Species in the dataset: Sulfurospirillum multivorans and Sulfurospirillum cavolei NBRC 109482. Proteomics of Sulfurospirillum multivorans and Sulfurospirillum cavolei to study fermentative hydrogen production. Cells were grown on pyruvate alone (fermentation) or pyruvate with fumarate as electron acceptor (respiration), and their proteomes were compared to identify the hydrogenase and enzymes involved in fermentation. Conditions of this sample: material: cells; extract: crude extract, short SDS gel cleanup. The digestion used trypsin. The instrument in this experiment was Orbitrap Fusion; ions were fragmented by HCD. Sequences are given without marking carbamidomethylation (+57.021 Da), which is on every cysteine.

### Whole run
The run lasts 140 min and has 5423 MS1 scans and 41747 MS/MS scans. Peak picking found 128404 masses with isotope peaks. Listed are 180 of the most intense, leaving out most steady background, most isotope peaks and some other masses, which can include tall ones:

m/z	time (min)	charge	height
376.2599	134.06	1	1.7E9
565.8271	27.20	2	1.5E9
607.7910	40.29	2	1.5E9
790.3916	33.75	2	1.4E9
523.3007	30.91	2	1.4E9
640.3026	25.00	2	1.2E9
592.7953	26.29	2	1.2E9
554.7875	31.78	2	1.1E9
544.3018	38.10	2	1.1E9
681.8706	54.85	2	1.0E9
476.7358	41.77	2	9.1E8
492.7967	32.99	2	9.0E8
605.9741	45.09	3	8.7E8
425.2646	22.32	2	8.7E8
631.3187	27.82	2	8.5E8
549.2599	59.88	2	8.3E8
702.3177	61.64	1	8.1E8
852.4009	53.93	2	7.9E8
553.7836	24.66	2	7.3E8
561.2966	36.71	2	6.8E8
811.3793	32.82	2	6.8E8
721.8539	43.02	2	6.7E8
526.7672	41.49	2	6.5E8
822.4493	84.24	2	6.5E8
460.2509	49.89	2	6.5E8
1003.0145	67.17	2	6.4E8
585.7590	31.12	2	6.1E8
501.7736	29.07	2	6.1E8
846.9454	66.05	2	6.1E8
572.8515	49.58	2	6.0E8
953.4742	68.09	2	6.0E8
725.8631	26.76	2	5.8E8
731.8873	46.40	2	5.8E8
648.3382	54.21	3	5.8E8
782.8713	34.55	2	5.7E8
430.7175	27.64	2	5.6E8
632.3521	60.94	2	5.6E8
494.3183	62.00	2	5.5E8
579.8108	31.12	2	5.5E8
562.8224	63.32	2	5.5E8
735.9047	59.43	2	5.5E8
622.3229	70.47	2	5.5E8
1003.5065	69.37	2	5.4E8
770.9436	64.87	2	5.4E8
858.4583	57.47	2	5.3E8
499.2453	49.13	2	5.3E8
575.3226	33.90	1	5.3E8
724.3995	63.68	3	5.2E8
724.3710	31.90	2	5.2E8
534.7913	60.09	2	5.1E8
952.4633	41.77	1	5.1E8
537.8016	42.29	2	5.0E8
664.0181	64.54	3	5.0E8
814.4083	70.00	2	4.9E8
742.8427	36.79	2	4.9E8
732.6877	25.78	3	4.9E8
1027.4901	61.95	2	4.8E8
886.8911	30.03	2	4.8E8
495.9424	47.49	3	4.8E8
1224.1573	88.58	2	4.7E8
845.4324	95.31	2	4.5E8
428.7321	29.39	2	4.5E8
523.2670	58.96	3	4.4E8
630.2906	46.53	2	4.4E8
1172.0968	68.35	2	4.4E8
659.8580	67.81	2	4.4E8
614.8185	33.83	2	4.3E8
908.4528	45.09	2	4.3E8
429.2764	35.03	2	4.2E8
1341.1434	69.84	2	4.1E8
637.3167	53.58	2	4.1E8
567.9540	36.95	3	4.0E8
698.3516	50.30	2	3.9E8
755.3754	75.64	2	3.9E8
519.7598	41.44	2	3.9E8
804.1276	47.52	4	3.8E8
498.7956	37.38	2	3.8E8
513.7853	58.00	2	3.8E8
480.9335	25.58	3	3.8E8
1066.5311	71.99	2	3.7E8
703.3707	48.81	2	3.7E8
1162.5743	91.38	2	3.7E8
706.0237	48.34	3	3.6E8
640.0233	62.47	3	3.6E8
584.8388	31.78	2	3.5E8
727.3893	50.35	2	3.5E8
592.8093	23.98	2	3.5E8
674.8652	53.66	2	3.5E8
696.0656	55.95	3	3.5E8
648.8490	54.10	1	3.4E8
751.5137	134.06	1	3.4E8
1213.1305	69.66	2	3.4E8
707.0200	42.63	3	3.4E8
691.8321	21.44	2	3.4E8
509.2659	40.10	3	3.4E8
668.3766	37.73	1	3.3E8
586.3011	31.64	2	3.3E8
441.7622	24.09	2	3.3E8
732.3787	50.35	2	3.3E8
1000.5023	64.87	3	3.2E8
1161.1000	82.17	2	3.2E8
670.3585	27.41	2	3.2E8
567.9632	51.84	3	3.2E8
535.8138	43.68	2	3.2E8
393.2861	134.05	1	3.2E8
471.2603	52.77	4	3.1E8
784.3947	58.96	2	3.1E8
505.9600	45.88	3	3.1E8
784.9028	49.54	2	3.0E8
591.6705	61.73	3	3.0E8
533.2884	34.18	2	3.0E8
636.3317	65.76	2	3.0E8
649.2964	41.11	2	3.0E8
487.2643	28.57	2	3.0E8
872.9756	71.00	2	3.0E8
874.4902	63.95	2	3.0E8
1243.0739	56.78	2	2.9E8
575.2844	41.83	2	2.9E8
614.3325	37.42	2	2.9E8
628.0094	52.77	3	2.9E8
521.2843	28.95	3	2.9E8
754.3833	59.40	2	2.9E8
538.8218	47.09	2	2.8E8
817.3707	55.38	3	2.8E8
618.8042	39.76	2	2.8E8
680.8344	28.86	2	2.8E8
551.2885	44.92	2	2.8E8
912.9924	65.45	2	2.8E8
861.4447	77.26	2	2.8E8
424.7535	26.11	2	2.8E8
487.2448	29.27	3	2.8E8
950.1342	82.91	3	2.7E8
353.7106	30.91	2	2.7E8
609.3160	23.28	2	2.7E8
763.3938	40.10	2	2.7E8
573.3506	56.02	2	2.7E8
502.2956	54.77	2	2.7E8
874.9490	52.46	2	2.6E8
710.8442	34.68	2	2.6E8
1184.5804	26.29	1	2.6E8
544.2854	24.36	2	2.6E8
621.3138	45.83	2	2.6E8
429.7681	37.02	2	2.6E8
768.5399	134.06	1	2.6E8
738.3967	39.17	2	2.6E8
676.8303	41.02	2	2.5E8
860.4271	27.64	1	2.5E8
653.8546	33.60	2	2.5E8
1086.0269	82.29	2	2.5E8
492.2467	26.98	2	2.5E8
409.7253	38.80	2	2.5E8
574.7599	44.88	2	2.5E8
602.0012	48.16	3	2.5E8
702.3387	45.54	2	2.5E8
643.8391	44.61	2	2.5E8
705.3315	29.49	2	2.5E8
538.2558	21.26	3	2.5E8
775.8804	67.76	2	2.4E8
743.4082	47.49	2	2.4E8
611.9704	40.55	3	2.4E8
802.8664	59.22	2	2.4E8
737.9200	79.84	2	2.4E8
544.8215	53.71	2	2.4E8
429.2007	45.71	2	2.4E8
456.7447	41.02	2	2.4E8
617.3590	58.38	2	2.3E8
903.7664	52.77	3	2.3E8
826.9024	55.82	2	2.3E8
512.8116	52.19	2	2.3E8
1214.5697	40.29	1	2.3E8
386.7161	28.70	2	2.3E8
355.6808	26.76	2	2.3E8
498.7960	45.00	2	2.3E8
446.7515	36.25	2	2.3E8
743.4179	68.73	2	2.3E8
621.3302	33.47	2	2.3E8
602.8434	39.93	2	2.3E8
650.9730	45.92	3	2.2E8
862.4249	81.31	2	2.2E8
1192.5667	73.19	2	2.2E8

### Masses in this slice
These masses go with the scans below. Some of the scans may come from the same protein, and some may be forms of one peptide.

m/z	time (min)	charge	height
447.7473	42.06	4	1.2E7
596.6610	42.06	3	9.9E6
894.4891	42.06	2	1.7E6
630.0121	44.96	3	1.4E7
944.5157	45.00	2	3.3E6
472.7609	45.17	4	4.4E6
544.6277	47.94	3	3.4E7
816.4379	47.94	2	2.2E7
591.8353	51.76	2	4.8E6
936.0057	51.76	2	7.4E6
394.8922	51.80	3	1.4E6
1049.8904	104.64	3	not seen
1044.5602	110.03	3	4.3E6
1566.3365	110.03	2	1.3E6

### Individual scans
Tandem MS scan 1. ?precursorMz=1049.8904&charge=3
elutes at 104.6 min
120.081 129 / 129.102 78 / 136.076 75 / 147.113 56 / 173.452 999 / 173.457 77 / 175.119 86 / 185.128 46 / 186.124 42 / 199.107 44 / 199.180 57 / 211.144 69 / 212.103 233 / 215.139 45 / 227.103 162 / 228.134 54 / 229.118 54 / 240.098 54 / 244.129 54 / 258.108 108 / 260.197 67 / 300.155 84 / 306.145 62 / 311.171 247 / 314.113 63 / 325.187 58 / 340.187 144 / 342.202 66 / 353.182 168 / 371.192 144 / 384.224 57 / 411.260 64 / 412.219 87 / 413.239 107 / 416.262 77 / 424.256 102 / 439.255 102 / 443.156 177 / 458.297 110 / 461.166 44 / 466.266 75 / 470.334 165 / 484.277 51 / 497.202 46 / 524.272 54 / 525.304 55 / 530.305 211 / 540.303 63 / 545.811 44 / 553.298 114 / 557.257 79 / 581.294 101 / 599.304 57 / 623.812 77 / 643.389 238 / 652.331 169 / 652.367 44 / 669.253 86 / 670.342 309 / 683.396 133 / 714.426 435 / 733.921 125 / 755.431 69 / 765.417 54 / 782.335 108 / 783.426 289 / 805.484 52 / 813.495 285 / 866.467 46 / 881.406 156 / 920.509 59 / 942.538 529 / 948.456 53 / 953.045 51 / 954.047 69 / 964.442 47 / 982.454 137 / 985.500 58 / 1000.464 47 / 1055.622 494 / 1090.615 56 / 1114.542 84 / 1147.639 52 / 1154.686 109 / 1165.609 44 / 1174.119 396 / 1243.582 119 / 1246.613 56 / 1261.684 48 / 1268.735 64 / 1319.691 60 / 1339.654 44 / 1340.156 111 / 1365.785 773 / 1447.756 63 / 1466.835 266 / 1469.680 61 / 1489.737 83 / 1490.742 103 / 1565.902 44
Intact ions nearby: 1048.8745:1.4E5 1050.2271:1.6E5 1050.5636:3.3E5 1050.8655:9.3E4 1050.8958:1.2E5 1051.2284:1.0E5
Peptide: EQLLDAIW(ox)EEPELVTPNVIEVAINQIR (prob. 90%)
What each peak is: 175.119 (y_1 +R), 416.262 (y_3 +QI), 530.305 (y_4 +N), 643.389 (y_5 +I), 714.426 (y_6 +A), 813.495 (y_7 +V), 942.538 (y_8 +E), 1055.622 (y_9 +I), 1154.686 (y_10 +V), 1268.735 (y_11 +N), 1365.785 (y_12 +P), 683.396 (y_12^2), 1466.835 (y_13 +T), 733.921 (y_13^2), 1565.902 (y_14 +V), 953.045 (y_17^2 +PEL), 258.108 (b_2 +EQ), 371.192 (b_3 +L), 484.277 (b_4 +L), 599.304 (b_5 +D), 670.342 (b_6 +A), 783.426 (b_7 +I), 985.500 (b_8 +W(ox)), 1114.542 (b_9 +E), 1243.582 (b_10 +E), 1469.680 (b_12 +PE), 1174.119 (y_20-18^2), 240.098 (b_2-18), 353.182 (b_3-18), 466.266 (b_4-18), 581.294 (b_5-18), 652.331 (b_6-18), 765.417 (b_7-18), 755.431 (a_7), 185.128 (AI internal), 199.107 (TP internal), 212.103 (PN internal), 227.103 (EP internal), 228.134 (IN internal), 229.118 (LD internal), 300.155 (LDA internal), 311.171 (PNV internal), 340.187 (PEL internal), 342.202 (LLD internal), 411.260 (LVTP internal), 412.219 (VTPN internal), 413.239 (LLDA internal), 424.256 (PNVI internal), 439.255 (PELV internal), 443.156 (W(ox)EE-18 internal), 461.166 (W(ox)EE internal), 540.303 (PELVT internal), 553.298 (PNVIE internal), 652.367 (PNVIEV internal)

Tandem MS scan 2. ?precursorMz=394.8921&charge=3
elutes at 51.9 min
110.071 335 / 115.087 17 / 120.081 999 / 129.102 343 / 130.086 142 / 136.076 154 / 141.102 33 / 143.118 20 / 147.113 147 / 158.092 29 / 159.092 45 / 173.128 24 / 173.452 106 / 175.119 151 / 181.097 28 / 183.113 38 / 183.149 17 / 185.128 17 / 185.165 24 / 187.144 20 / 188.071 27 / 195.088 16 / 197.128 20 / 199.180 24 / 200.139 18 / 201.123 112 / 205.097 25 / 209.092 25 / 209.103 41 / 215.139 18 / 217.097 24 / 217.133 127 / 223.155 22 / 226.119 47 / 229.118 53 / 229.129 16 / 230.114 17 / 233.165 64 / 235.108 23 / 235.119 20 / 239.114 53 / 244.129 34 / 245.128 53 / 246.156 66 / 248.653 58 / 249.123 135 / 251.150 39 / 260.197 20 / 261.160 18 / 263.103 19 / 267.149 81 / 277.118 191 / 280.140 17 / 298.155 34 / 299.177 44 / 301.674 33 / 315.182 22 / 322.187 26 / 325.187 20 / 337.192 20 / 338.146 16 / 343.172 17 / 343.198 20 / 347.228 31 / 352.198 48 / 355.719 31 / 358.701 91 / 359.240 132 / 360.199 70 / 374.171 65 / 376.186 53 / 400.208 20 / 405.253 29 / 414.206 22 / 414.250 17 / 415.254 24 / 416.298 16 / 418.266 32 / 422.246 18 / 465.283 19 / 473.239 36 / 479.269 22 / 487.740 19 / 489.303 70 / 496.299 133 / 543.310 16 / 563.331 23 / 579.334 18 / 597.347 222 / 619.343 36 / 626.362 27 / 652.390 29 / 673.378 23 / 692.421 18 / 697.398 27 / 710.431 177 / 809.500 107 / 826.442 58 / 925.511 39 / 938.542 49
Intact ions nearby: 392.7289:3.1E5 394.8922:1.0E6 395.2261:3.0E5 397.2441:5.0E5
Peptide: PFEVLTHLAR (prob. 99%)
What each peak is: 175.119 (y_1 +R), 246.156 (y_2 +A), 359.240 (y_3 +L), 496.299 (y_4 +H), 248.653 (y_4^2), 597.347 (y_5 +T), 299.177 (y_5^2), 710.431 (y_6 +L), 355.719 (y_6^2), 809.500 (y_7 +V), 405.253 (y_7^2), 938.542 (y_8 +E), 543.310 (y_9^2 +F), 245.128 (b_2 +PF), 374.171 (b_3 +E), 473.239 (b_4 +V), 158.092 (y_1-17), 229.129 (y_2-17), 479.269 (y_4-17), 579.334 (y_5-18), 692.421 (y_6-18), 217.133 (a_2), 185.128 (LA internal), 187.144 (LT-28 internal), 197.128 (LT-18 internal), 201.123 (EV-28 internal), 215.139 (LT internal), 223.155 (HL-28 internal), 229.118 (EV internal), 239.114 (TH internal), 249.123 (FE-28 internal), 251.150 (HL internal), 277.118 (FE internal), 322.187 (HLA internal), 352.198 (LTH internal), 376.186 (FEV internal), 465.283 (LTHL internal), 110.071 (imm(H)), 120.081 (imm(F))

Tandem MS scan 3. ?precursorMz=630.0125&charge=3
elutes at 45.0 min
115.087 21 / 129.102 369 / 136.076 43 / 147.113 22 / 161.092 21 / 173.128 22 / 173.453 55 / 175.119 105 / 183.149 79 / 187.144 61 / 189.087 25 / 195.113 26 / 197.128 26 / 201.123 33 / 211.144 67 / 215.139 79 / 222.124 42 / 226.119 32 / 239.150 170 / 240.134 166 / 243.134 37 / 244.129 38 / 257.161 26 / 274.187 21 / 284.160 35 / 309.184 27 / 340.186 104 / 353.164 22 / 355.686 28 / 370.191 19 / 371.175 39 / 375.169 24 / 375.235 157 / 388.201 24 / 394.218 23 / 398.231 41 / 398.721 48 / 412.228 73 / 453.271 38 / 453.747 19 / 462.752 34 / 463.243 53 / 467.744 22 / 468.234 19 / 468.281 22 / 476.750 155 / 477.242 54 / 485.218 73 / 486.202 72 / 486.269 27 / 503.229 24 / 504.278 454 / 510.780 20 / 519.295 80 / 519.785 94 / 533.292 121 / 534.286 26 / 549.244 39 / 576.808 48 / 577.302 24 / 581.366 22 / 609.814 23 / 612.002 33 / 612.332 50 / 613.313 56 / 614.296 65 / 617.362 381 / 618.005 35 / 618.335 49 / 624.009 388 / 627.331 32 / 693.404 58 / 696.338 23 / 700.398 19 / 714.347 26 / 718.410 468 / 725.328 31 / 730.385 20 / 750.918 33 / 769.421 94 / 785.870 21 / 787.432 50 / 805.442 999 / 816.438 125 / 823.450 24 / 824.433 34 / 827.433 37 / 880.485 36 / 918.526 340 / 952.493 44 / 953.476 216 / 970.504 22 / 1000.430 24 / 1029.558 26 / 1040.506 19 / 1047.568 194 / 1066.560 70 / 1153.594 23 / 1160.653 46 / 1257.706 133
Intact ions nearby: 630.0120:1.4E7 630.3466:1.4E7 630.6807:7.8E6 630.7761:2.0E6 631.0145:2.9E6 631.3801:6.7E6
Peptide: QKMDKPLEISTIETVR (prob. 99%)
What each peak is: 175.119 (y_1 +R), 274.187 (y_2 +V), 375.235 (y_3 +T), 504.278 (y_4 +E), 617.362 (y_5 +I), 309.184 (y_5^2), 718.410 (y_6 +T), 805.442 (y_7 +S), 918.526 (y_8 +I), 1047.568 (y_9 +E), 1160.653 (y_10 +L), 1257.706 (y_11 +P), 693.404 (y_12^2 +K), 750.918 (y_13^2 +D), 816.438 (y_14^2 +M), 880.485 (y_15^2 +K), 257.161 (b_2 +QK), 388.201 (b_3 +M), 503.229 (b_4 +D), 970.504 (b_8), 486.269 (y_4-18), 244.129 (y_4-17^2), 700.398 (y_6-18), 787.432 (y_7-18), 394.218 (y_7-18^2), 1029.558 (y_9-18), 239.150 (b_2-18), 240.134 (b_2-17), 370.191 (b_3-18), 371.175 (b_3-17), 485.218 (b_4-18), 486.202 (b_4-17), 613.313 (b_5-18), 614.296 (b_5-17), 355.686 (b_6-18^2), 823.450 (b_7-18), 824.433 (b_7-17), 412.228 (b_7-18^2), 952.493 (b_8-18), 953.476 (b_8-17), 476.750 (b_8-18^2), 477.242 (b_8-17^2), 1066.560 (b_9-17), 533.292 (b_9-18^2), 1153.594 (b_10-17), 576.808 (b_10-18^2), 577.302 (b_10-17^2), 627.331 (b_11-18^2), 624.009 (p-18^3), 161.092 (ST-28 internal), 173.128 (IS-28 internal), 183.149 (PL-28 internal), 187.144 (TI-28 internal), 189.087 (ST internal), 197.128 (TI-18 internal), 201.123 (IS internal), 211.144 (PL internal), 215.139 (TI internal), 243.134 (LE internal), 340.186 (PLE internal), 375.169 (KMD internal), 453.271 (PLEI internal), 468.281 (KPLE internal)

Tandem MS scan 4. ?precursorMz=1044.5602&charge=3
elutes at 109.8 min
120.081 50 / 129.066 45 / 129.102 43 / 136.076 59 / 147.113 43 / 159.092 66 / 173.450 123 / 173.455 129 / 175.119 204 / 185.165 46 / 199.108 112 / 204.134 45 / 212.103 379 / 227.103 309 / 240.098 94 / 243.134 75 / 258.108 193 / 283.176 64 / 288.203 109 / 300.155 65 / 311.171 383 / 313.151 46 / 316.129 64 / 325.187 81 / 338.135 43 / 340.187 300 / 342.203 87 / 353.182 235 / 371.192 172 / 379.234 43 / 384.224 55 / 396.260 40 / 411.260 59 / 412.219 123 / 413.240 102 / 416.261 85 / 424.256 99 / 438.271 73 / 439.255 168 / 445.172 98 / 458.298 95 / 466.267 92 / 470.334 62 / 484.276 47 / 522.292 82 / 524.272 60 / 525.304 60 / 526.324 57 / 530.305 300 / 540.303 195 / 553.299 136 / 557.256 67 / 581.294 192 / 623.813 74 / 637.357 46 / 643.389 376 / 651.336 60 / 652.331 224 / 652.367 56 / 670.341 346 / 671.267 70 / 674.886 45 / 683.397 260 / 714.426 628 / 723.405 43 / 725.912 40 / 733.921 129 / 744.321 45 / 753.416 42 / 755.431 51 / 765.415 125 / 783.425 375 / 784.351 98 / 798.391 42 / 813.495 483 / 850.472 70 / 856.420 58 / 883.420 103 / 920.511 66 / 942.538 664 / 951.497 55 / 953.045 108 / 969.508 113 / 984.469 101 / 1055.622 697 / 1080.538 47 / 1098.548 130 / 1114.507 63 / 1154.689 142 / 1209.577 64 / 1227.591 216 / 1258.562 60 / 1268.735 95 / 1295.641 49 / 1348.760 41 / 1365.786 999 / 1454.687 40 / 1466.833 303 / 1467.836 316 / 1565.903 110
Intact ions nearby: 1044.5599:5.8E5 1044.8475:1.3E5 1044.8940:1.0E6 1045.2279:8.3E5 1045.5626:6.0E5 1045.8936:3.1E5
Compared with scan 1, this peptide measures about 15.99 Da lighter. Recurring here: that scan's y_10, y_11, y_12, y_12^2, y_13, y_13^2, y_14 and y_17^2. Shifted by that mass: scan 1's b_8 to 969.508, b_9 to 1098.548, b_10 to 1227.591.
Peptide: EQLLDAIWEEPELVTPNVIEVAINQIR (prob. 99%)
What each peak is: 175.119 (y_1 +R), 288.203 (y_2 +I), 416.261 (y_3 +Q), 530.305 (y_4 +N), 643.389 (y_5 +I), 714.426 (y_6 +A), 813.495 (y_7 +V), 942.538 (y_8 +E), 1055.622 (y_9 +I), 1154.689 (y_10 +V), 1268.735 (y_11 +N), 1365.786 (y_12 +P), 683.397 (y_12^2), 1466.833 (y_13 +T), 733.921 (y_13^2), 1565.903 (y_14 +V), 953.045 (y_17^2 +PEL), 258.108 (b_2 +EQ), 371.192 (b_3 +L), 484.276 (b_4 +L), 670.341 (b_6 +DA), 783.425 (b_7 +I), 969.508 (b_8 +W), 1098.548 (b_9 +E), 1227.591 (b_10 +E), 1348.760 (y_12-17), 674.886 (y_12-17^2), 240.098 (b_2-18), 353.182 (b_3-18), 466.267 (b_4-18), 581.294 (b_5-18), 652.331 (b_6-18), 765.415 (b_7-18), 951.497 (b_8-18), 1080.538 (b_9-18), 1209.577 (b_10-18), 755.431 (a_7), 199.108 (TP internal), 212.103 (PN internal), 227.103 (EP internal), 243.134 (EL internal), 300.155 (LDA internal), 311.171 (PNV internal), 313.151 (TPN internal), 316.129 (WE internal), 340.187 (PEL internal), 342.203 (LLD internal), 411.260 (LVTP internal), 412.219 (VTPN internal), 413.240 (LLDA internal), 424.256 (PNVI internal), 439.255 (PELV internal), 445.172 (WEE internal), 540.303 (PELVT internal), 553.299 (PNVIE internal), 637.357 (PELVTP internal), 652.367 (PNVIEV internal), 159.092 (imm(W)), 1467.836 (y_13 iso1)

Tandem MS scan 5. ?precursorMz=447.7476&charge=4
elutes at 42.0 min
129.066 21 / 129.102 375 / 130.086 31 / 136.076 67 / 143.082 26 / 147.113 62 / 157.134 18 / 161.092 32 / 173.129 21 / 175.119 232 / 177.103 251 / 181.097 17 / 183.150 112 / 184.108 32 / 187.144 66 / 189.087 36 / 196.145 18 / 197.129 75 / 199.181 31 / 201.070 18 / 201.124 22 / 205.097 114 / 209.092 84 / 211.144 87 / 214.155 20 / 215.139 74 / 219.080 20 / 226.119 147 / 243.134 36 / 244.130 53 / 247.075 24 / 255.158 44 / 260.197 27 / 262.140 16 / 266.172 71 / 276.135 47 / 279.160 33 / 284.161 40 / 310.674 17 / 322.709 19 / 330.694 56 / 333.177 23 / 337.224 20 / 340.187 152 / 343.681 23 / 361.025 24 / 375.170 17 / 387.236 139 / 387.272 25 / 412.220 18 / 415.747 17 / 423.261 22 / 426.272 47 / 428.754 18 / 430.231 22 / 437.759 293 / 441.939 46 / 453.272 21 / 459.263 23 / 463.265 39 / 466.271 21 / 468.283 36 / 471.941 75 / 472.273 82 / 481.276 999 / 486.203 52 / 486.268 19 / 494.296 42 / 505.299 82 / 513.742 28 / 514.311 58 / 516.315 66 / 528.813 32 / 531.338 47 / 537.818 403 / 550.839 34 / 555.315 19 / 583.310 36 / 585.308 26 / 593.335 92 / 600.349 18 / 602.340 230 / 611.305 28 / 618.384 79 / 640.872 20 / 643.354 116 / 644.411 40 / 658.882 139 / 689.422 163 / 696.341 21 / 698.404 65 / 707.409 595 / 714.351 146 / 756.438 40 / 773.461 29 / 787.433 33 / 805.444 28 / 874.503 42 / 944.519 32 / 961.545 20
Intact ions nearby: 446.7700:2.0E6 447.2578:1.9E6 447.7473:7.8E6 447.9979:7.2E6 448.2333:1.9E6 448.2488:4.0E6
Peptide: MDKPLEISTIETVRR (prob. 99%)
What each peak is: 175.119 (y_1 +R), 531.338 (y_4 +TVR), 266.172 (y_4^2), 330.694 (y_5^2 +E), 773.461 (y_6 +I), 387.236 (y_6^2), 437.759 (y_7^2 +T), 961.545 (y_8 +S), 481.276 (y_8^2), 537.818 (y_9^2 +I), 602.340 (y_10^2 +E), 658.882 (y_11^2 +L), 707.409 (y_12^2 +P), 471.941 (y_12^3), 247.075 (b_2 +MD), 375.170 (b_3 +K), 585.308 (b_5 +PL), 714.351 (b_6 +E), 514.311 (y_4-17), 643.354 (y_5-17), 756.438 (y_6-17), 428.754 (y_7-18^2), 944.519 (y_8-17), 472.273 (y_8-18^2), 528.813 (y_9-18^2), 593.335 (y_10-18^2), 698.404 (y_12-18^2), 696.341 (b_6-18), 219.080 (a_2), 161.092 (ST-28 internal), 173.129 (IS-28 internal), 183.150 (PL-28 internal), 187.144 (TI-28 internal), 189.087 (ST internal), 197.129 (TI-18 internal), 201.124 (IS internal), 211.144 (PL internal), 215.139 (TI internal), 243.134 (LE internal), 244.130 (DK internal), 340.187 (PLE internal), 453.272 (PLEI internal), 468.283 (KPLE internal), 486.268 (ETVR internal)

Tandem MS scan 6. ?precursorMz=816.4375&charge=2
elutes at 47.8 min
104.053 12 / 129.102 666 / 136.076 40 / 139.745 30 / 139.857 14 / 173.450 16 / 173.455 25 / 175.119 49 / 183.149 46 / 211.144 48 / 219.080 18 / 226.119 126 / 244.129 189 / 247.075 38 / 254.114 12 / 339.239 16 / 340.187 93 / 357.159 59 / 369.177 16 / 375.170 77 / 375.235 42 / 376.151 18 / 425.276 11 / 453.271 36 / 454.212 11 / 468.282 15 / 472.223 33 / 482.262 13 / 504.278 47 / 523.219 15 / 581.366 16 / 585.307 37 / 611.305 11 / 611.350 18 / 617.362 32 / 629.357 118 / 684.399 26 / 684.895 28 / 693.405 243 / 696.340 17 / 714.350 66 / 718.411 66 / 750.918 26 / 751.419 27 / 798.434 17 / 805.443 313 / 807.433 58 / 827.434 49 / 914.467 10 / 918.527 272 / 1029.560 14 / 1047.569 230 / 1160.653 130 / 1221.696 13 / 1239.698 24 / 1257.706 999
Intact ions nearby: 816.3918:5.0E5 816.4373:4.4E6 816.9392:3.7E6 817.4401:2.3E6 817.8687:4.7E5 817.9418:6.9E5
Compared with scan 5, this peptide measures about 156.10 Da lighter. The peaks in common include that scan's b_2, b_3, b_5, b_6 and y_1. Moved by the same mass, divided by the ion's charge: scan 5's y_4 to 375.235 (y_3 here), y_6 to 617.362 (y_5 here), y_8 to 805.443 (y_7 here), y_12^2 to 629.357 (y_11^2 here).
Peptide: MDKPLEISTIETVR (prob. 99%)
What each peak is: 175.119 (y_1 +R), 375.235 (y_3 +TV), 504.278 (y_4 +E), 617.362 (y_5 +I), 718.411 (y_6 +T), 805.443 (y_7 +S), 918.527 (y_8 +I), 1047.569 (y_9 +E), 1160.653 (y_10 +L), 1257.706 (y_11 +P), 629.357 (y_11^2), 693.405 (y_12^2 +K), 750.918 (y_13^2 +D), 247.075 (b_2 +MD), 375.170 (b_3 +K), 472.223 (b_4 +P), 585.307 (b_5 +L), 714.350 (b_6 +E), 827.434 (b_7 +I), 914.467 (b_8 +S), 1029.560 (y_9-18), 1239.698 (y_11-18), 684.399 (y_12-18^2), 684.895 (y_12-17^2), 357.159 (b_3-18), 454.212 (b_4-18), 696.340 (b_6-18), 219.080 (a_2), 807.433 (p-18^2), 183.149 (PL-28 internal), 211.144 (PL internal), 244.129 (DK internal), 339.239 (KPL internal), 340.187 (PLE internal), 453.271 (PLEI internal), 468.282 (KPLE internal), 104.053 (imm(M)), 751.419 (y_13^2 iso1)

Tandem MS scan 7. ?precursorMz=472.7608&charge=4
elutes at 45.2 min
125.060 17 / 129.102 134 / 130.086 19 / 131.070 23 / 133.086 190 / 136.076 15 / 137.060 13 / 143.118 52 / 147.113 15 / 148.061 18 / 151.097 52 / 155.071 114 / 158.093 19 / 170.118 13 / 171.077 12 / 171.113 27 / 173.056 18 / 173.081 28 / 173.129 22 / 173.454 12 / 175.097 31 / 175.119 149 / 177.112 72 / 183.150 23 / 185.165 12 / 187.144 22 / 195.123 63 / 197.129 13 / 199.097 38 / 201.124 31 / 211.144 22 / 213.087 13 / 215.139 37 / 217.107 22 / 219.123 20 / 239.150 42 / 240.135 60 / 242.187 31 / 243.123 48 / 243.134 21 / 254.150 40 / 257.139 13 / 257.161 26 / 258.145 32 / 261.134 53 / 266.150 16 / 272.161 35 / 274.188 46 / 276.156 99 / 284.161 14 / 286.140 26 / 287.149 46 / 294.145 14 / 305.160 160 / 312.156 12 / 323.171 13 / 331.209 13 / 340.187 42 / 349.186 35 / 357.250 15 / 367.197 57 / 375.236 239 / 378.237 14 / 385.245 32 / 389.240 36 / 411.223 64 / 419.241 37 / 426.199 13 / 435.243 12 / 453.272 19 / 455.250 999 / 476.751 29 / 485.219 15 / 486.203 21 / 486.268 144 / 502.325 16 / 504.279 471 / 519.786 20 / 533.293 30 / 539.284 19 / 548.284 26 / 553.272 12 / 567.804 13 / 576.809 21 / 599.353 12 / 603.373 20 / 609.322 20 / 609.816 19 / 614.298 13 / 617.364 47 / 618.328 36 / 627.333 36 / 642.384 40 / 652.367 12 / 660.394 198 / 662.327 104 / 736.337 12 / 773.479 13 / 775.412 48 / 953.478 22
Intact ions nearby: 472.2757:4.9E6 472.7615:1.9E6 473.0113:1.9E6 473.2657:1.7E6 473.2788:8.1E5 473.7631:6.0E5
Same neutral mass as scan 3, at another charge and at about the same time. The peaks in common include that scan's b_2, y_1, y_2, y_3, y_4 and y_5.
Peptide: QKMDKPLEISTIETVR (prob. 90%)
What each peak is: 175.119 (y_1 +R), 274.188 (y_2 +V), 375.236 (y_3 +T), 504.279 (y_4 +E), 617.364 (y_5 +I), 257.161 (b_2 +QK), 158.093 (y_1-17), 486.268 (y_4-18), 599.353 (y_5-18), 239.150 (b_2-18), 240.135 (b_2-17), 485.219 (b_4-18), 486.203 (b_4-17), 614.298 (b_5-17), 953.478 (b_8-17), 476.751 (b_8-18^2), 533.293 (b_9-18^2), 576.809 (b_10-18^2), 627.333 (b_11-18^2), 340.187 (PLE internal), 453.272 (PLEI internal)

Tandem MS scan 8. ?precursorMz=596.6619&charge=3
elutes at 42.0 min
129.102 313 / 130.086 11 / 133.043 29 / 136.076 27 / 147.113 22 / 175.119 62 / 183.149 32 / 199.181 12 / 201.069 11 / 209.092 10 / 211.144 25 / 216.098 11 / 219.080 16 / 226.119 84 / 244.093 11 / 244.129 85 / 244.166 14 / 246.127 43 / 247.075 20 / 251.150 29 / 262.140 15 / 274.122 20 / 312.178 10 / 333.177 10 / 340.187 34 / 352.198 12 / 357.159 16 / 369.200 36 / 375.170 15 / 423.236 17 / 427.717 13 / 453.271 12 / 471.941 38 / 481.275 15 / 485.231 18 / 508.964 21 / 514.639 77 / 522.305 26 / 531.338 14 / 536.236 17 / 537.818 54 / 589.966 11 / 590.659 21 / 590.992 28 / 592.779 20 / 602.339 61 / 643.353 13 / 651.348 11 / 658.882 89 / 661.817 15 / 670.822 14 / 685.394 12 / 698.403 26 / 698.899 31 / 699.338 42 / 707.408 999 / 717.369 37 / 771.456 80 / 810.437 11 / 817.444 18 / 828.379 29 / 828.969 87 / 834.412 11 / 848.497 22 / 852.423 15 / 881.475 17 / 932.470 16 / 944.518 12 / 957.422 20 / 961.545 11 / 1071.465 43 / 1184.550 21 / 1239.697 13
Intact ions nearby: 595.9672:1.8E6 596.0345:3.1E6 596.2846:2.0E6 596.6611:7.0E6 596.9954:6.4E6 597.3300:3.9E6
The same neutral mass as scan 5, in a different charge state and at about the same time. Recurring here: that scan's y_4, y_8, y_8^2, y_9^2, y_10^2, y_11^2, y_12^2 and y_12^3.
Peptide: MDKPLEISTIETVRR (prob. 99%)
What each peak is: 175.119 (y_1 +R), 531.338 (y_4 +TVR), 961.545 (y_8), 481.275 (y_8^2), 537.818 (y_9^2 +I), 602.339 (y_10^2 +E), 658.882 (y_11^2 +L), 707.408 (y_12^2 +P), 471.941 (y_12^3), 771.456 (y_13^2 +K), 514.639 (y_13^3), 828.969 (y_14^2 +D), 247.075 (b_2 +MD), 375.170 (b_3 +K), 643.353 (y_5-17), 944.518 (y_8-17), 698.403 (y_12-18^2), 698.899 (y_12-17^2), 357.159 (b_3-18), 219.080 (a_2), 590.659 (p-18^3), 590.992 (p-17^3), 183.149 (PL-28 internal), 211.144 (PL internal), 244.129 (DK internal), 340.187 (PLE internal), 453.271 (PLEI internal)

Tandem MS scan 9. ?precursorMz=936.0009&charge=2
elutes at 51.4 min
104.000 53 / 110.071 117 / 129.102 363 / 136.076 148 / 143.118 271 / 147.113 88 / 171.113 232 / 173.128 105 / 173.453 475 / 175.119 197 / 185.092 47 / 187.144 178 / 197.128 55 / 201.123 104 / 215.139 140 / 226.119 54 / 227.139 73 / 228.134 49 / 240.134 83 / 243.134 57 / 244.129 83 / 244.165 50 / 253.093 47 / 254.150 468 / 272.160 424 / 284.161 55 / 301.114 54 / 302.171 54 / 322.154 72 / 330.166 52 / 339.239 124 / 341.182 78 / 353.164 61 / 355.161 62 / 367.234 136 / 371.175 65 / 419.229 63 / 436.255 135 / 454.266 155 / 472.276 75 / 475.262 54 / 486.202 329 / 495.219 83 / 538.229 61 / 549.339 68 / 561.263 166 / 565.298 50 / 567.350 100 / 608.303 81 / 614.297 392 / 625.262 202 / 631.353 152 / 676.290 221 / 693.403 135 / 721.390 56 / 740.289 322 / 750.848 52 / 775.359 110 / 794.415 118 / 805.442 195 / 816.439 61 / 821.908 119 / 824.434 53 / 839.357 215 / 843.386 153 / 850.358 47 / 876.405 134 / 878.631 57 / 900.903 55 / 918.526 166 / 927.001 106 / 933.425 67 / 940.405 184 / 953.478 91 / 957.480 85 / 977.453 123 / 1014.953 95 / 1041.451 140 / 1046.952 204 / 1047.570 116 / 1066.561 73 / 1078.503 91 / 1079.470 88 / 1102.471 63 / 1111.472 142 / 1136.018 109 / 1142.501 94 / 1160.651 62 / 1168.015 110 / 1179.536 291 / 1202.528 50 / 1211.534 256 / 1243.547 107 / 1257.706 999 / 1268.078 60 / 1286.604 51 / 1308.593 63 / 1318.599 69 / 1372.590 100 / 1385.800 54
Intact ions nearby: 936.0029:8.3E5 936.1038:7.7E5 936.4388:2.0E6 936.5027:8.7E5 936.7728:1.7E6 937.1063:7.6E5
Relative to scan 3, this peptide measures about 17.03 Da lighter. Shared peaks include scan 3's y_1, y_7, y_8, y_9, y_10, y_11, y_12^2 and y_14^2. Moved by the same mass: scan 3's b_2 to 240.134, b_3 to 371.175, b_4 to 486.202, b_8 to 953.478.
Peptide: (pyro)-QKMDKPLEISTIETVR (prob. 99%)
What each peak is: 175.119 (y_1 +R), 805.442 (y_7), 918.526 (y_8 +I), 1047.570 (y_9 +E), 1160.651 (y_10 +L), 1257.706 (y_11 +P), 1385.800 (y_12 +K), 693.403 (y_12^2), 816.439 (y_14^2 +MD), 240.134 (b_2 +(pyro)-QK), 371.175 (b_3 +M), 486.202 (b_4 +D), 614.297 (b_5 +K), 824.434 (b_7 +PL), 953.478 (b_8 +E), 1066.561 (b_9 +I), 353.164 (b_3-18), 927.001 (p-18^2), 284.161 (IST-18 internal), 302.171 (IST internal), 330.166 (EIS internal), 339.239 (KPL internal), 341.182 (DKP internal), 454.266 (DKPL internal)
Likely interfering peptide: GLTLSLEYEDGQKETTTTVDSSEM(ox)R [z=3] - 171.113 (b_2), 272.160 (b_3), 322.154 (y_2), 472.276 (b_5), 538.229 (y_4), 625.262 (y_5), 740.289 (y_6), 839.357 (y_7), 940.405 (y_8), 1041.451 (y_9), 1142.501 (y_10), 1243.547 (y_11), 1372.590 (y_12)

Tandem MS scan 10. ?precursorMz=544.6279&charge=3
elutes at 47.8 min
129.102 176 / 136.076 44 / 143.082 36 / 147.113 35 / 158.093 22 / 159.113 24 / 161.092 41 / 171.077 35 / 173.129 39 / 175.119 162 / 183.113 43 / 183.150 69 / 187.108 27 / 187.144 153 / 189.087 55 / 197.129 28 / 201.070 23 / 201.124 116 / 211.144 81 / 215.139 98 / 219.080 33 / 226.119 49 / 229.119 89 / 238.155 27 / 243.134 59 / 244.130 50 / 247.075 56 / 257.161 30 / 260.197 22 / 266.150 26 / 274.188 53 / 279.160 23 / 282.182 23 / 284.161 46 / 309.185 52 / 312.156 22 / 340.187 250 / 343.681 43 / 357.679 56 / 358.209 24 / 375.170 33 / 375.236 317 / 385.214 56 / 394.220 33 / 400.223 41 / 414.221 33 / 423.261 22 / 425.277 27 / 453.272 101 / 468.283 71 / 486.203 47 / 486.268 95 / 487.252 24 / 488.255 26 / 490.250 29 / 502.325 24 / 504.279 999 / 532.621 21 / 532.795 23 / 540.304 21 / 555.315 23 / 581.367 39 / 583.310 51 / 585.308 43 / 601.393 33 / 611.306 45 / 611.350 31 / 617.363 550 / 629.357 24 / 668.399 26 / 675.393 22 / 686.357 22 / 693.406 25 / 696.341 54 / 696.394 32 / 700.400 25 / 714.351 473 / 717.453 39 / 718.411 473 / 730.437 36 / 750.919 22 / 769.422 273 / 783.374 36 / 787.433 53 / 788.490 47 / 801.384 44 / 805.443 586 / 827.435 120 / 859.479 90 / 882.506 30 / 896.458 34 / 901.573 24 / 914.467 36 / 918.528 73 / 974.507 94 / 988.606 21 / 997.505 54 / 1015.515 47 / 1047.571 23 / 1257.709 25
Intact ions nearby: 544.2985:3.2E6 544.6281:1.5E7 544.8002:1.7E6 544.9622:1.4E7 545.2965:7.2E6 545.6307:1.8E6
The same neutral mass as scan 6, in a different charge state and at about the same time. Recurring here: scan 6's y_6, y_7, y_8, y_9, y_11, y_11^2, y_12^2 and y_13^2.
Peptide: MDKPLEISTIETVR (prob. 99%)
What each peak is: 175.119 (y_1 +R), 274.188 (y_2 +V), 375.236 (y_3 +T), 504.279 (y_4 +E), 617.363 (y_5 +I), 309.185 (y_5^2), 718.411 (y_6 +T), 805.443 (y_7 +S), 918.528 (y_8 +I), 1047.571 (y_9 +E), 1257.709 (y_11 +PL), 629.357 (y_11^2), 693.406 (y_12^2 +K), 750.919 (y_13^2 +D), 247.075 (b_2 +MD), 375.170 (b_3 +K), 585.308 (b_5 +PL), 714.351 (b_6 +E), 357.679 (b_6^2), 827.435 (b_7 +I), 414.221 (b_7^2), 914.467 (b_8 +S), 1015.515 (b_9 +T), 158.093 (y_1-17), 257.161 (y_2-17), 358.209 (y_3-17), 486.268 (y_4-18), 487.252 (y_4-17), 244.130 (y_4-17^2), 700.400 (y_6-18), 787.433 (y_7-18), 394.220 (y_7-18^2), 696.341 (b_6-18), 896.458 (b_8-18), 997.505 (b_9-18), 219.080 (a_2), 686.357 (a_6), 161.092 (ST-28 internal), 171.077 (ST-18 internal), 173.129 (IS-28 internal), 183.113 (IS-18 internal), 183.150 (PL-28 internal), 187.144 (TI-28 internal), 189.087 (ST internal), 197.129 (TI-18 internal), 201.124 (IS internal), 211.144 (PL internal), 215.139 (TI internal), 243.134 (LE internal), 340.187 (PLE internal), 453.272 (PLEI internal), 468.283 (KPLE internal), 540.304 (PLEIS internal)
Likely interfering peptide: LDEEVELLK [z=2] - 147.113 (y_1), 229.119 (b_2), 260.197 (y_2), 502.325 (y_4), 601.393 (y_5), 730.437 (y_6), 859.479 (y_7), 974.507 (y_8)

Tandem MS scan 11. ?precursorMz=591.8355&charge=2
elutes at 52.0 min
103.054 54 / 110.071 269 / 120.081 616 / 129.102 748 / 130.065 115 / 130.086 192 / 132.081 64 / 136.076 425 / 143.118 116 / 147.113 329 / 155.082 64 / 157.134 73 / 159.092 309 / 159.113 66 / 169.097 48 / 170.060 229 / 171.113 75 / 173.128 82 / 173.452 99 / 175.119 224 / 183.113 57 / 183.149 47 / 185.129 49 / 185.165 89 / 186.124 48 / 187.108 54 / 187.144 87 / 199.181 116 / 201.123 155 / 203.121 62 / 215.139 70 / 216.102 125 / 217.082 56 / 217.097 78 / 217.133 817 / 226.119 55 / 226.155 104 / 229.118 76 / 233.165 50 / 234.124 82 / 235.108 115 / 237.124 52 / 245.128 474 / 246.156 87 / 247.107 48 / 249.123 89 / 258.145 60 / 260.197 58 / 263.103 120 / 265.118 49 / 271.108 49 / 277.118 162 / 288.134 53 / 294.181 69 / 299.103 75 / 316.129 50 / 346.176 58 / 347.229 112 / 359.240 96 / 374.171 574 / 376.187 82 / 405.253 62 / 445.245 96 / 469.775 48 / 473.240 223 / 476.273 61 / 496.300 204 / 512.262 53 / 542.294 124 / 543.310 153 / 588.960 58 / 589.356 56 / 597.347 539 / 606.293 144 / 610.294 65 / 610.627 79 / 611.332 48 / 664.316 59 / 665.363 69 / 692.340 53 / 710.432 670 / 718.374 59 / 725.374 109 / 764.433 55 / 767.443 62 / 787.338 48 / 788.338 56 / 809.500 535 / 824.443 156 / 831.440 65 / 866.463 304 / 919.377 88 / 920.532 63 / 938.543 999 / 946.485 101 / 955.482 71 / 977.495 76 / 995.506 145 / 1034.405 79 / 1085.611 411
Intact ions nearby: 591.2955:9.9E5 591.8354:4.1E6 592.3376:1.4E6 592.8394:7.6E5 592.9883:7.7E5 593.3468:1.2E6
The same neutral mass as scan 2, in a different charge state and at about the same time. The peaks in common include that scan's y_3, y_4, y_5, y_6, y_7, y_7^2, y_8 and y_9^2.
Peptide: PFEVLTHLAR (prob. 99%)
What each peak is: 175.119 (y_1 +R), 246.156 (y_2 +A), 359.240 (y_3 +L), 496.300 (y_4 +H), 597.347 (y_5 +T), 710.432 (y_6 +L), 809.500 (y_7 +V), 405.253 (y_7^2), 938.543 (y_8 +E), 469.775 (y_8^2), 1085.611 (y_9 +F), 543.310 (y_9^2), 245.128 (b_2 +PF), 374.171 (b_3 +E), 473.240 (b_4 +V), 920.532 (y_8-18), 217.133 (a_2), 346.176 (a_3), 445.245 (a_4), 157.134 (LA-28 internal), 185.129 (LA internal), 187.144 (LT-28 internal), 201.123 (EV-28 internal), 215.139 (LT internal), 229.118 (EV internal), 249.123 (FE-28 internal), 277.118 (FE internal), 376.187 (FEV internal), 110.071 (imm(H)), 120.081 (imm(F))

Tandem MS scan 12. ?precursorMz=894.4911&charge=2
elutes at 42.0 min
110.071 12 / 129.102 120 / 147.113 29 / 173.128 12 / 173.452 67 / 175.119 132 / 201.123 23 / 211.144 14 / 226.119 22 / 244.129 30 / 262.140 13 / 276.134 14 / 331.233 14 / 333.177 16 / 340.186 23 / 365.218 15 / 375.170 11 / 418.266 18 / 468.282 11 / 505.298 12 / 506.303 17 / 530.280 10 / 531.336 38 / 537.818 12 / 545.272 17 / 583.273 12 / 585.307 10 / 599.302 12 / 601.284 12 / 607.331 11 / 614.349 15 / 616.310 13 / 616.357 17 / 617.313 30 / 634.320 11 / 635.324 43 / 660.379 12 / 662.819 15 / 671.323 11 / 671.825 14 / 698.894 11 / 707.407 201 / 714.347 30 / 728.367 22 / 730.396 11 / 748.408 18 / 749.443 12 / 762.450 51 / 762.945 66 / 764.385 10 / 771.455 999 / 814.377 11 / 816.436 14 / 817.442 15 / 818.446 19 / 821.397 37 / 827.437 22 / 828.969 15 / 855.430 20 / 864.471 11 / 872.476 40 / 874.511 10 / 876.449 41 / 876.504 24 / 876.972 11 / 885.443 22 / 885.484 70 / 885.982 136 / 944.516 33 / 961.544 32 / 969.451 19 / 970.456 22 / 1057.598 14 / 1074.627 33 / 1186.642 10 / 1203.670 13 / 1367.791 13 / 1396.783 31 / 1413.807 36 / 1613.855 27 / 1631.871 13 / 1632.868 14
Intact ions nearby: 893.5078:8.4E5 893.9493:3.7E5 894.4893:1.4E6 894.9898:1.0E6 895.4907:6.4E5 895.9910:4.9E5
The same neutral mass as scan 8, in a different charge state and at about the same time. Shared peaks include scan 8's b_3, y_1, y_4, y_8, y_9^2, y_12^2, y_13^2 and y_14^2.
Peptide: MDKPLEISTIETVRR (prob. 99%)
What each peak is: 175.119 (y_1 +R), 531.336 (y_4 +TVR), 660.379 (y_5 +E), 874.511 (y_7 +TI), 961.544 (y_8 +S), 1074.627 (y_9 +I), 537.818 (y_9^2), 1203.670 (y_10 +E), 1413.807 (y_12 +PL), 707.407 (y_12^2), 771.455 (y_13^2 +K), 828.969 (y_14^2 +D), 375.170 (b_3 +MDK), 585.307 (b_5 +PL), 714.347 (b_6 +E), 827.437 (b_7 +I), 1613.855 (b_14), 944.516 (y_8-17), 1057.598 (y_9-17), 1186.642 (y_10-17), 1396.783 (y_12-17), 698.894 (y_12-17^2), 762.450 (y_13-18^2), 762.945 (y_13-17^2), 885.484 (p-18^2), 885.982 (p-17^2), 173.128 (IS-28 internal), 201.123 (IS internal), 211.144 (PL internal), 244.129 (DK internal), 340.186 (PLE internal), 468.282 (KPLE internal)

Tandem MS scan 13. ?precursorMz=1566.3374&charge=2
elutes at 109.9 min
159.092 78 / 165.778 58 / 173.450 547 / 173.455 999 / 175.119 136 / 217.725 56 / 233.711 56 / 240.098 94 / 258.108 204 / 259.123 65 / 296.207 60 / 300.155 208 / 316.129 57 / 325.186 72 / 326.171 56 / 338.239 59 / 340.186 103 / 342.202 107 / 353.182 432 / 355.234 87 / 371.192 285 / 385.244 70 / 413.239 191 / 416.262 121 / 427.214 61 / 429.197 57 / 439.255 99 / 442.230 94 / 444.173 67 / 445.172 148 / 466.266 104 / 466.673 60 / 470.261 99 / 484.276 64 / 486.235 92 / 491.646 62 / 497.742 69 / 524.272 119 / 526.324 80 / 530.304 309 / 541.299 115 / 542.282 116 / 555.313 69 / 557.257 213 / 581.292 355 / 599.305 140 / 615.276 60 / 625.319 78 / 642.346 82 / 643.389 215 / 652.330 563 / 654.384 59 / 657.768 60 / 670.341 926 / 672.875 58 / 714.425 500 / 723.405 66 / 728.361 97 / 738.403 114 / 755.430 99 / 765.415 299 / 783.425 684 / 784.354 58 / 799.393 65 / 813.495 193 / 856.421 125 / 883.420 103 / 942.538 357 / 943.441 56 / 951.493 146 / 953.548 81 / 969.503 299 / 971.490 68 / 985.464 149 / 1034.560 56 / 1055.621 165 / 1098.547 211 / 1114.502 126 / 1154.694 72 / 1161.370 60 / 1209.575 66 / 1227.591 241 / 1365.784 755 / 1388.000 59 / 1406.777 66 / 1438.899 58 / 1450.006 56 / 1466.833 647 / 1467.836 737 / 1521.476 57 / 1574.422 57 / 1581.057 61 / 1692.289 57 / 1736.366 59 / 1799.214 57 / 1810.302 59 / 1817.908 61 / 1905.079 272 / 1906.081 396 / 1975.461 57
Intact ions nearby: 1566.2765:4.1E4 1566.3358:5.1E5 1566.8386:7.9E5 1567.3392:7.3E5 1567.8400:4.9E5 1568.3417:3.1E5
The same neutral mass as scan 4, at another charge and at about the same time. Shared peaks include scan 4's y_5, y_6, y_7, y_8, y_9, y_10, y_12 and y_13.
Peptide: EQLLDAIWEEPELVTPNVIEVAINQIR (prob. 99%)
What each peak is: 175.119 (y_1 +R), 416.262 (y_3 +QI), 530.304 (y_4 +N), 643.389 (y_5 +I), 714.425 (y_6 +A), 813.495 (y_7 +V), 942.538 (y_8 +E), 1055.621 (y_9 +I), 1154.694 (y_10 +V), 1365.784 (y_12 +PN), 1466.833 (y_13 +T), 1905.079 (y_17), 258.108 (b_2 +EQ), 371.192 (b_3 +L), 484.276 (b_4 +L), 599.305 (b_5 +D), 670.341 (b_6 +A), 783.425 (b_7 +I), 969.503 (b_8 +W), 1098.547 (b_9 +E), 1227.591 (b_10 +E), 240.098 (b_2-18), 353.182 (b_3-18), 466.266 (b_4-18), 581.292 (b_5-18), 652.330 (b_6-18), 765.415 (b_7-18), 951.493 (b_8-18), 1209.575 (b_10-18), 642.346 (a_6), 755.430 (a_7), 300.155 (LDA internal), 316.129 (WE internal), 340.186 (PEL internal), 342.202 (LLD internal), 355.234 (QLL internal), 413.239 (LLDA internal), 439.255 (PELV internal), 445.172 (WEE internal), 470.261 (QLLD internal), 486.235 (DAIW internal), 159.092 (imm(W)), 1467.836 (y_13 iso1), 1906.081 (y_17 iso1)

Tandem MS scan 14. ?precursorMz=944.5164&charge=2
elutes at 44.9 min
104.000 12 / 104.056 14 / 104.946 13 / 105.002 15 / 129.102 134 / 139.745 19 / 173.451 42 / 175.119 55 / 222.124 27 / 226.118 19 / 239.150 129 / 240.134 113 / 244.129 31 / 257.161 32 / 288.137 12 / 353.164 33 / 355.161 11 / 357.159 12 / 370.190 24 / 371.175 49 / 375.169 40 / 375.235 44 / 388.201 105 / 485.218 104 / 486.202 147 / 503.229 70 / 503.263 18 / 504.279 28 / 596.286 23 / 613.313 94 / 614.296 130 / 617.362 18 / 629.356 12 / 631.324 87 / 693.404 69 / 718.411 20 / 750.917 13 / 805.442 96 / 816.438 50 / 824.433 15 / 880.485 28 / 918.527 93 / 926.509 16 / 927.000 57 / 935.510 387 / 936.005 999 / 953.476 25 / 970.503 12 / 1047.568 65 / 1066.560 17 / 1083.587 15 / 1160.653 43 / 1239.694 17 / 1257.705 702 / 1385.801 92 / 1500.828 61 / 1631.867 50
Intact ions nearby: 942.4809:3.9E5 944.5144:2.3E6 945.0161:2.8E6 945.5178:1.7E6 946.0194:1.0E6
Same neutral mass as scan 3, at another charge and at about the same time. Shared peaks include that scan's y_8, y_9, y_10, y_11, y_12^2, y_13^2, y_14^2 and y_15^2.
Peptide: QKMDKPLEISTIETVR (prob. 99%)
What each peak is: 175.119 (y_1 +R), 375.235 (y_3 +TV), 504.279 (y_4 +E), 617.362 (y_5 +I), 718.411 (y_6 +T), 805.442 (y_7 +S), 918.527 (y_8 +I), 1047.568 (y_9 +E), 1160.653 (y_10 +L), 1257.705 (y_11 +P), 629.356 (y_11^2), 1385.801 (y_12 +K), 693.404 (y_12^2), 1500.828 (y_13 +D), 750.917 (y_13^2), 1631.867 (y_14 +M), 816.438 (y_14^2), 880.485 (y_15^2 +K), 257.161 (b_2 +QK), 388.201 (b_3 +M), 503.229 (b_4 +D), 631.324 (b_5 +K), 970.503 (b_8 +PLE), 1083.587 (b_9 +I), 1239.694 (y_11-18), 239.150 (b_2-18), 240.134 (b_2-17), 370.190 (b_3-18), 371.175 (b_3-17), 485.218 (b_4-18), 486.202 (b_4-17), 613.313 (b_5-18), 614.296 (b_5-17), 824.433 (b_7-17), 953.476 (b_8-17), 1066.560 (b_9-17), 935.510 (p-18^2), 936.005 (p-17^2), 244.129 (DK internal), 375.169 (KMD internal), 503.263 (KMDK internal)

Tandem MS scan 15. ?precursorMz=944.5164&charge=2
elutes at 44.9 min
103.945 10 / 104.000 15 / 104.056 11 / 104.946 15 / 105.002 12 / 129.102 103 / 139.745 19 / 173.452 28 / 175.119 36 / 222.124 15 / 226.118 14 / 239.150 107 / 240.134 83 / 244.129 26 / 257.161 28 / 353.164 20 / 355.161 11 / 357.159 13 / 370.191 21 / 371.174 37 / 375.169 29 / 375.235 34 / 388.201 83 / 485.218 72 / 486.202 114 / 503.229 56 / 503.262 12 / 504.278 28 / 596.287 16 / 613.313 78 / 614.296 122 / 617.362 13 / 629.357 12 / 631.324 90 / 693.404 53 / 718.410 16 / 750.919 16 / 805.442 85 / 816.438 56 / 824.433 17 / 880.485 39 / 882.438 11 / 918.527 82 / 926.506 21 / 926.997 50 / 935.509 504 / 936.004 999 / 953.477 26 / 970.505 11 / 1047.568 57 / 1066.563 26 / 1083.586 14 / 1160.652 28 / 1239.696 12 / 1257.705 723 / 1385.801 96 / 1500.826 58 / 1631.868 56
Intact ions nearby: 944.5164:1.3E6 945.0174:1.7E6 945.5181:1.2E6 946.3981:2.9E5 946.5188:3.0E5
Same precursor as scan 14 and at about the same time. The peaks in common include scan 14's y_11^2, y_12, y_12^2, y_13, y_13^2, y_14, y_14^2 and y_15^2.
Peptide: QKMDKPLEISTIETVR (prob. 99%)
What each peak is: 175.119 (y_1 +R), 375.235 (y_3 +TV), 504.278 (y_4 +E), 617.362 (y_5 +I), 718.410 (y_6 +T), 805.442 (y_7 +S), 918.527 (y_8 +I), 1047.568 (y_9 +E), 1160.652 (y_10 +L), 1257.705 (y_11 +P), 629.357 (y_11^2), 1385.801 (y_12 +K), 693.404 (y_12^2), 1500.826 (y_13 +D), 750.919 (y_13^2), 1631.868 (y_14 +M), 816.438 (y_14^2), 880.485 (y_15^2 +K), 257.161 (b_2 +QK), 388.201 (b_3 +M), 503.229 (b_4 +D), 631.324 (b_5 +K), 970.505 (b_8 +PLE), 1083.586 (b_9 +I), 1239.696 (y_11-18), 239.150 (b_2-18), 240.134 (b_2-17), 370.191 (b_3-18), 371.174 (b_3-17), 485.218 (b_4-18), 486.202 (b_4-17), 613.313 (b_5-18), 614.296 (b_5-17), 824.433 (b_7-17), 953.477 (b_8-17), 1066.563 (b_9-17), 935.509 (p-18^2), 936.004 (p-17^2), 244.129 (DK internal), 375.169 (KMD internal), 503.262 (KMDK internal)

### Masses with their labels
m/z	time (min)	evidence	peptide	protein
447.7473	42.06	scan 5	MDKPLEISTIETVRR	Two-component system response regulator (A0AA86AJC0)
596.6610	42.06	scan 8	MDKPLEISTIETVRR	Two-component system response regulator (A0AA86AJC0)
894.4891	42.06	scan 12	MDKPLEISTIETVRR	Two-component system response regulator (A0AA86AJC0)
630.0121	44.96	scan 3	QKMDKPLEISTIETVR	Two-component system response regulator (A0AA86AJC0)
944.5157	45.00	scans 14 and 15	QKMDKPLEISTIETVR	Two-component system response regulator (A0AA86AJC0)
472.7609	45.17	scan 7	QKMDKPLEISTIETVR	Two-component system response regulator (A0AA86AJC0)
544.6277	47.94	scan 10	MDKPLEISTIETVR	Two-component system response regulator (A0AA86AJC0)
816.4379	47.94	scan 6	MDKPLEISTIETVR	Two-component system response regulator (A0AA86AJC0)
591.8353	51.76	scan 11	PFEVLTHLAR	Two-component system response regulator (A0AA86AJC0)
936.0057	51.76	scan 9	(pyro)-QKMDKPLEISTIETVR	Two-component system response regulator (A0AA86AJC0)
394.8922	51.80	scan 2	PFEVLTHLAR	Two-component system response regulator (A0AA86AJC0)
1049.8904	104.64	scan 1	EQLLDAIW(ox)EEPELVTPNVIEVAINQIR	Two-component system response regulator (A0AA86AJC0)
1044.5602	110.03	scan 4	EQLLDAIWEEPELVTPNVIEVAINQIR	Two-component system response regulator (A0AA86AJC0)
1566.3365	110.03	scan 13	EQLLDAIWEEPELVTPNVIEVAINQIR	Two-component system response regulator (A0AA86AJC0)

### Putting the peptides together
- Scans 1, 2, 3, 4, 5, 6, 7, 8, 9, 10, 11, 12, 13, 14 and 15: 5 peptides of Two-component system response regulator (SMUL_0314, A0AA86AJC0). These scans cover residues 151-160 and 169-212 of its 223 residues.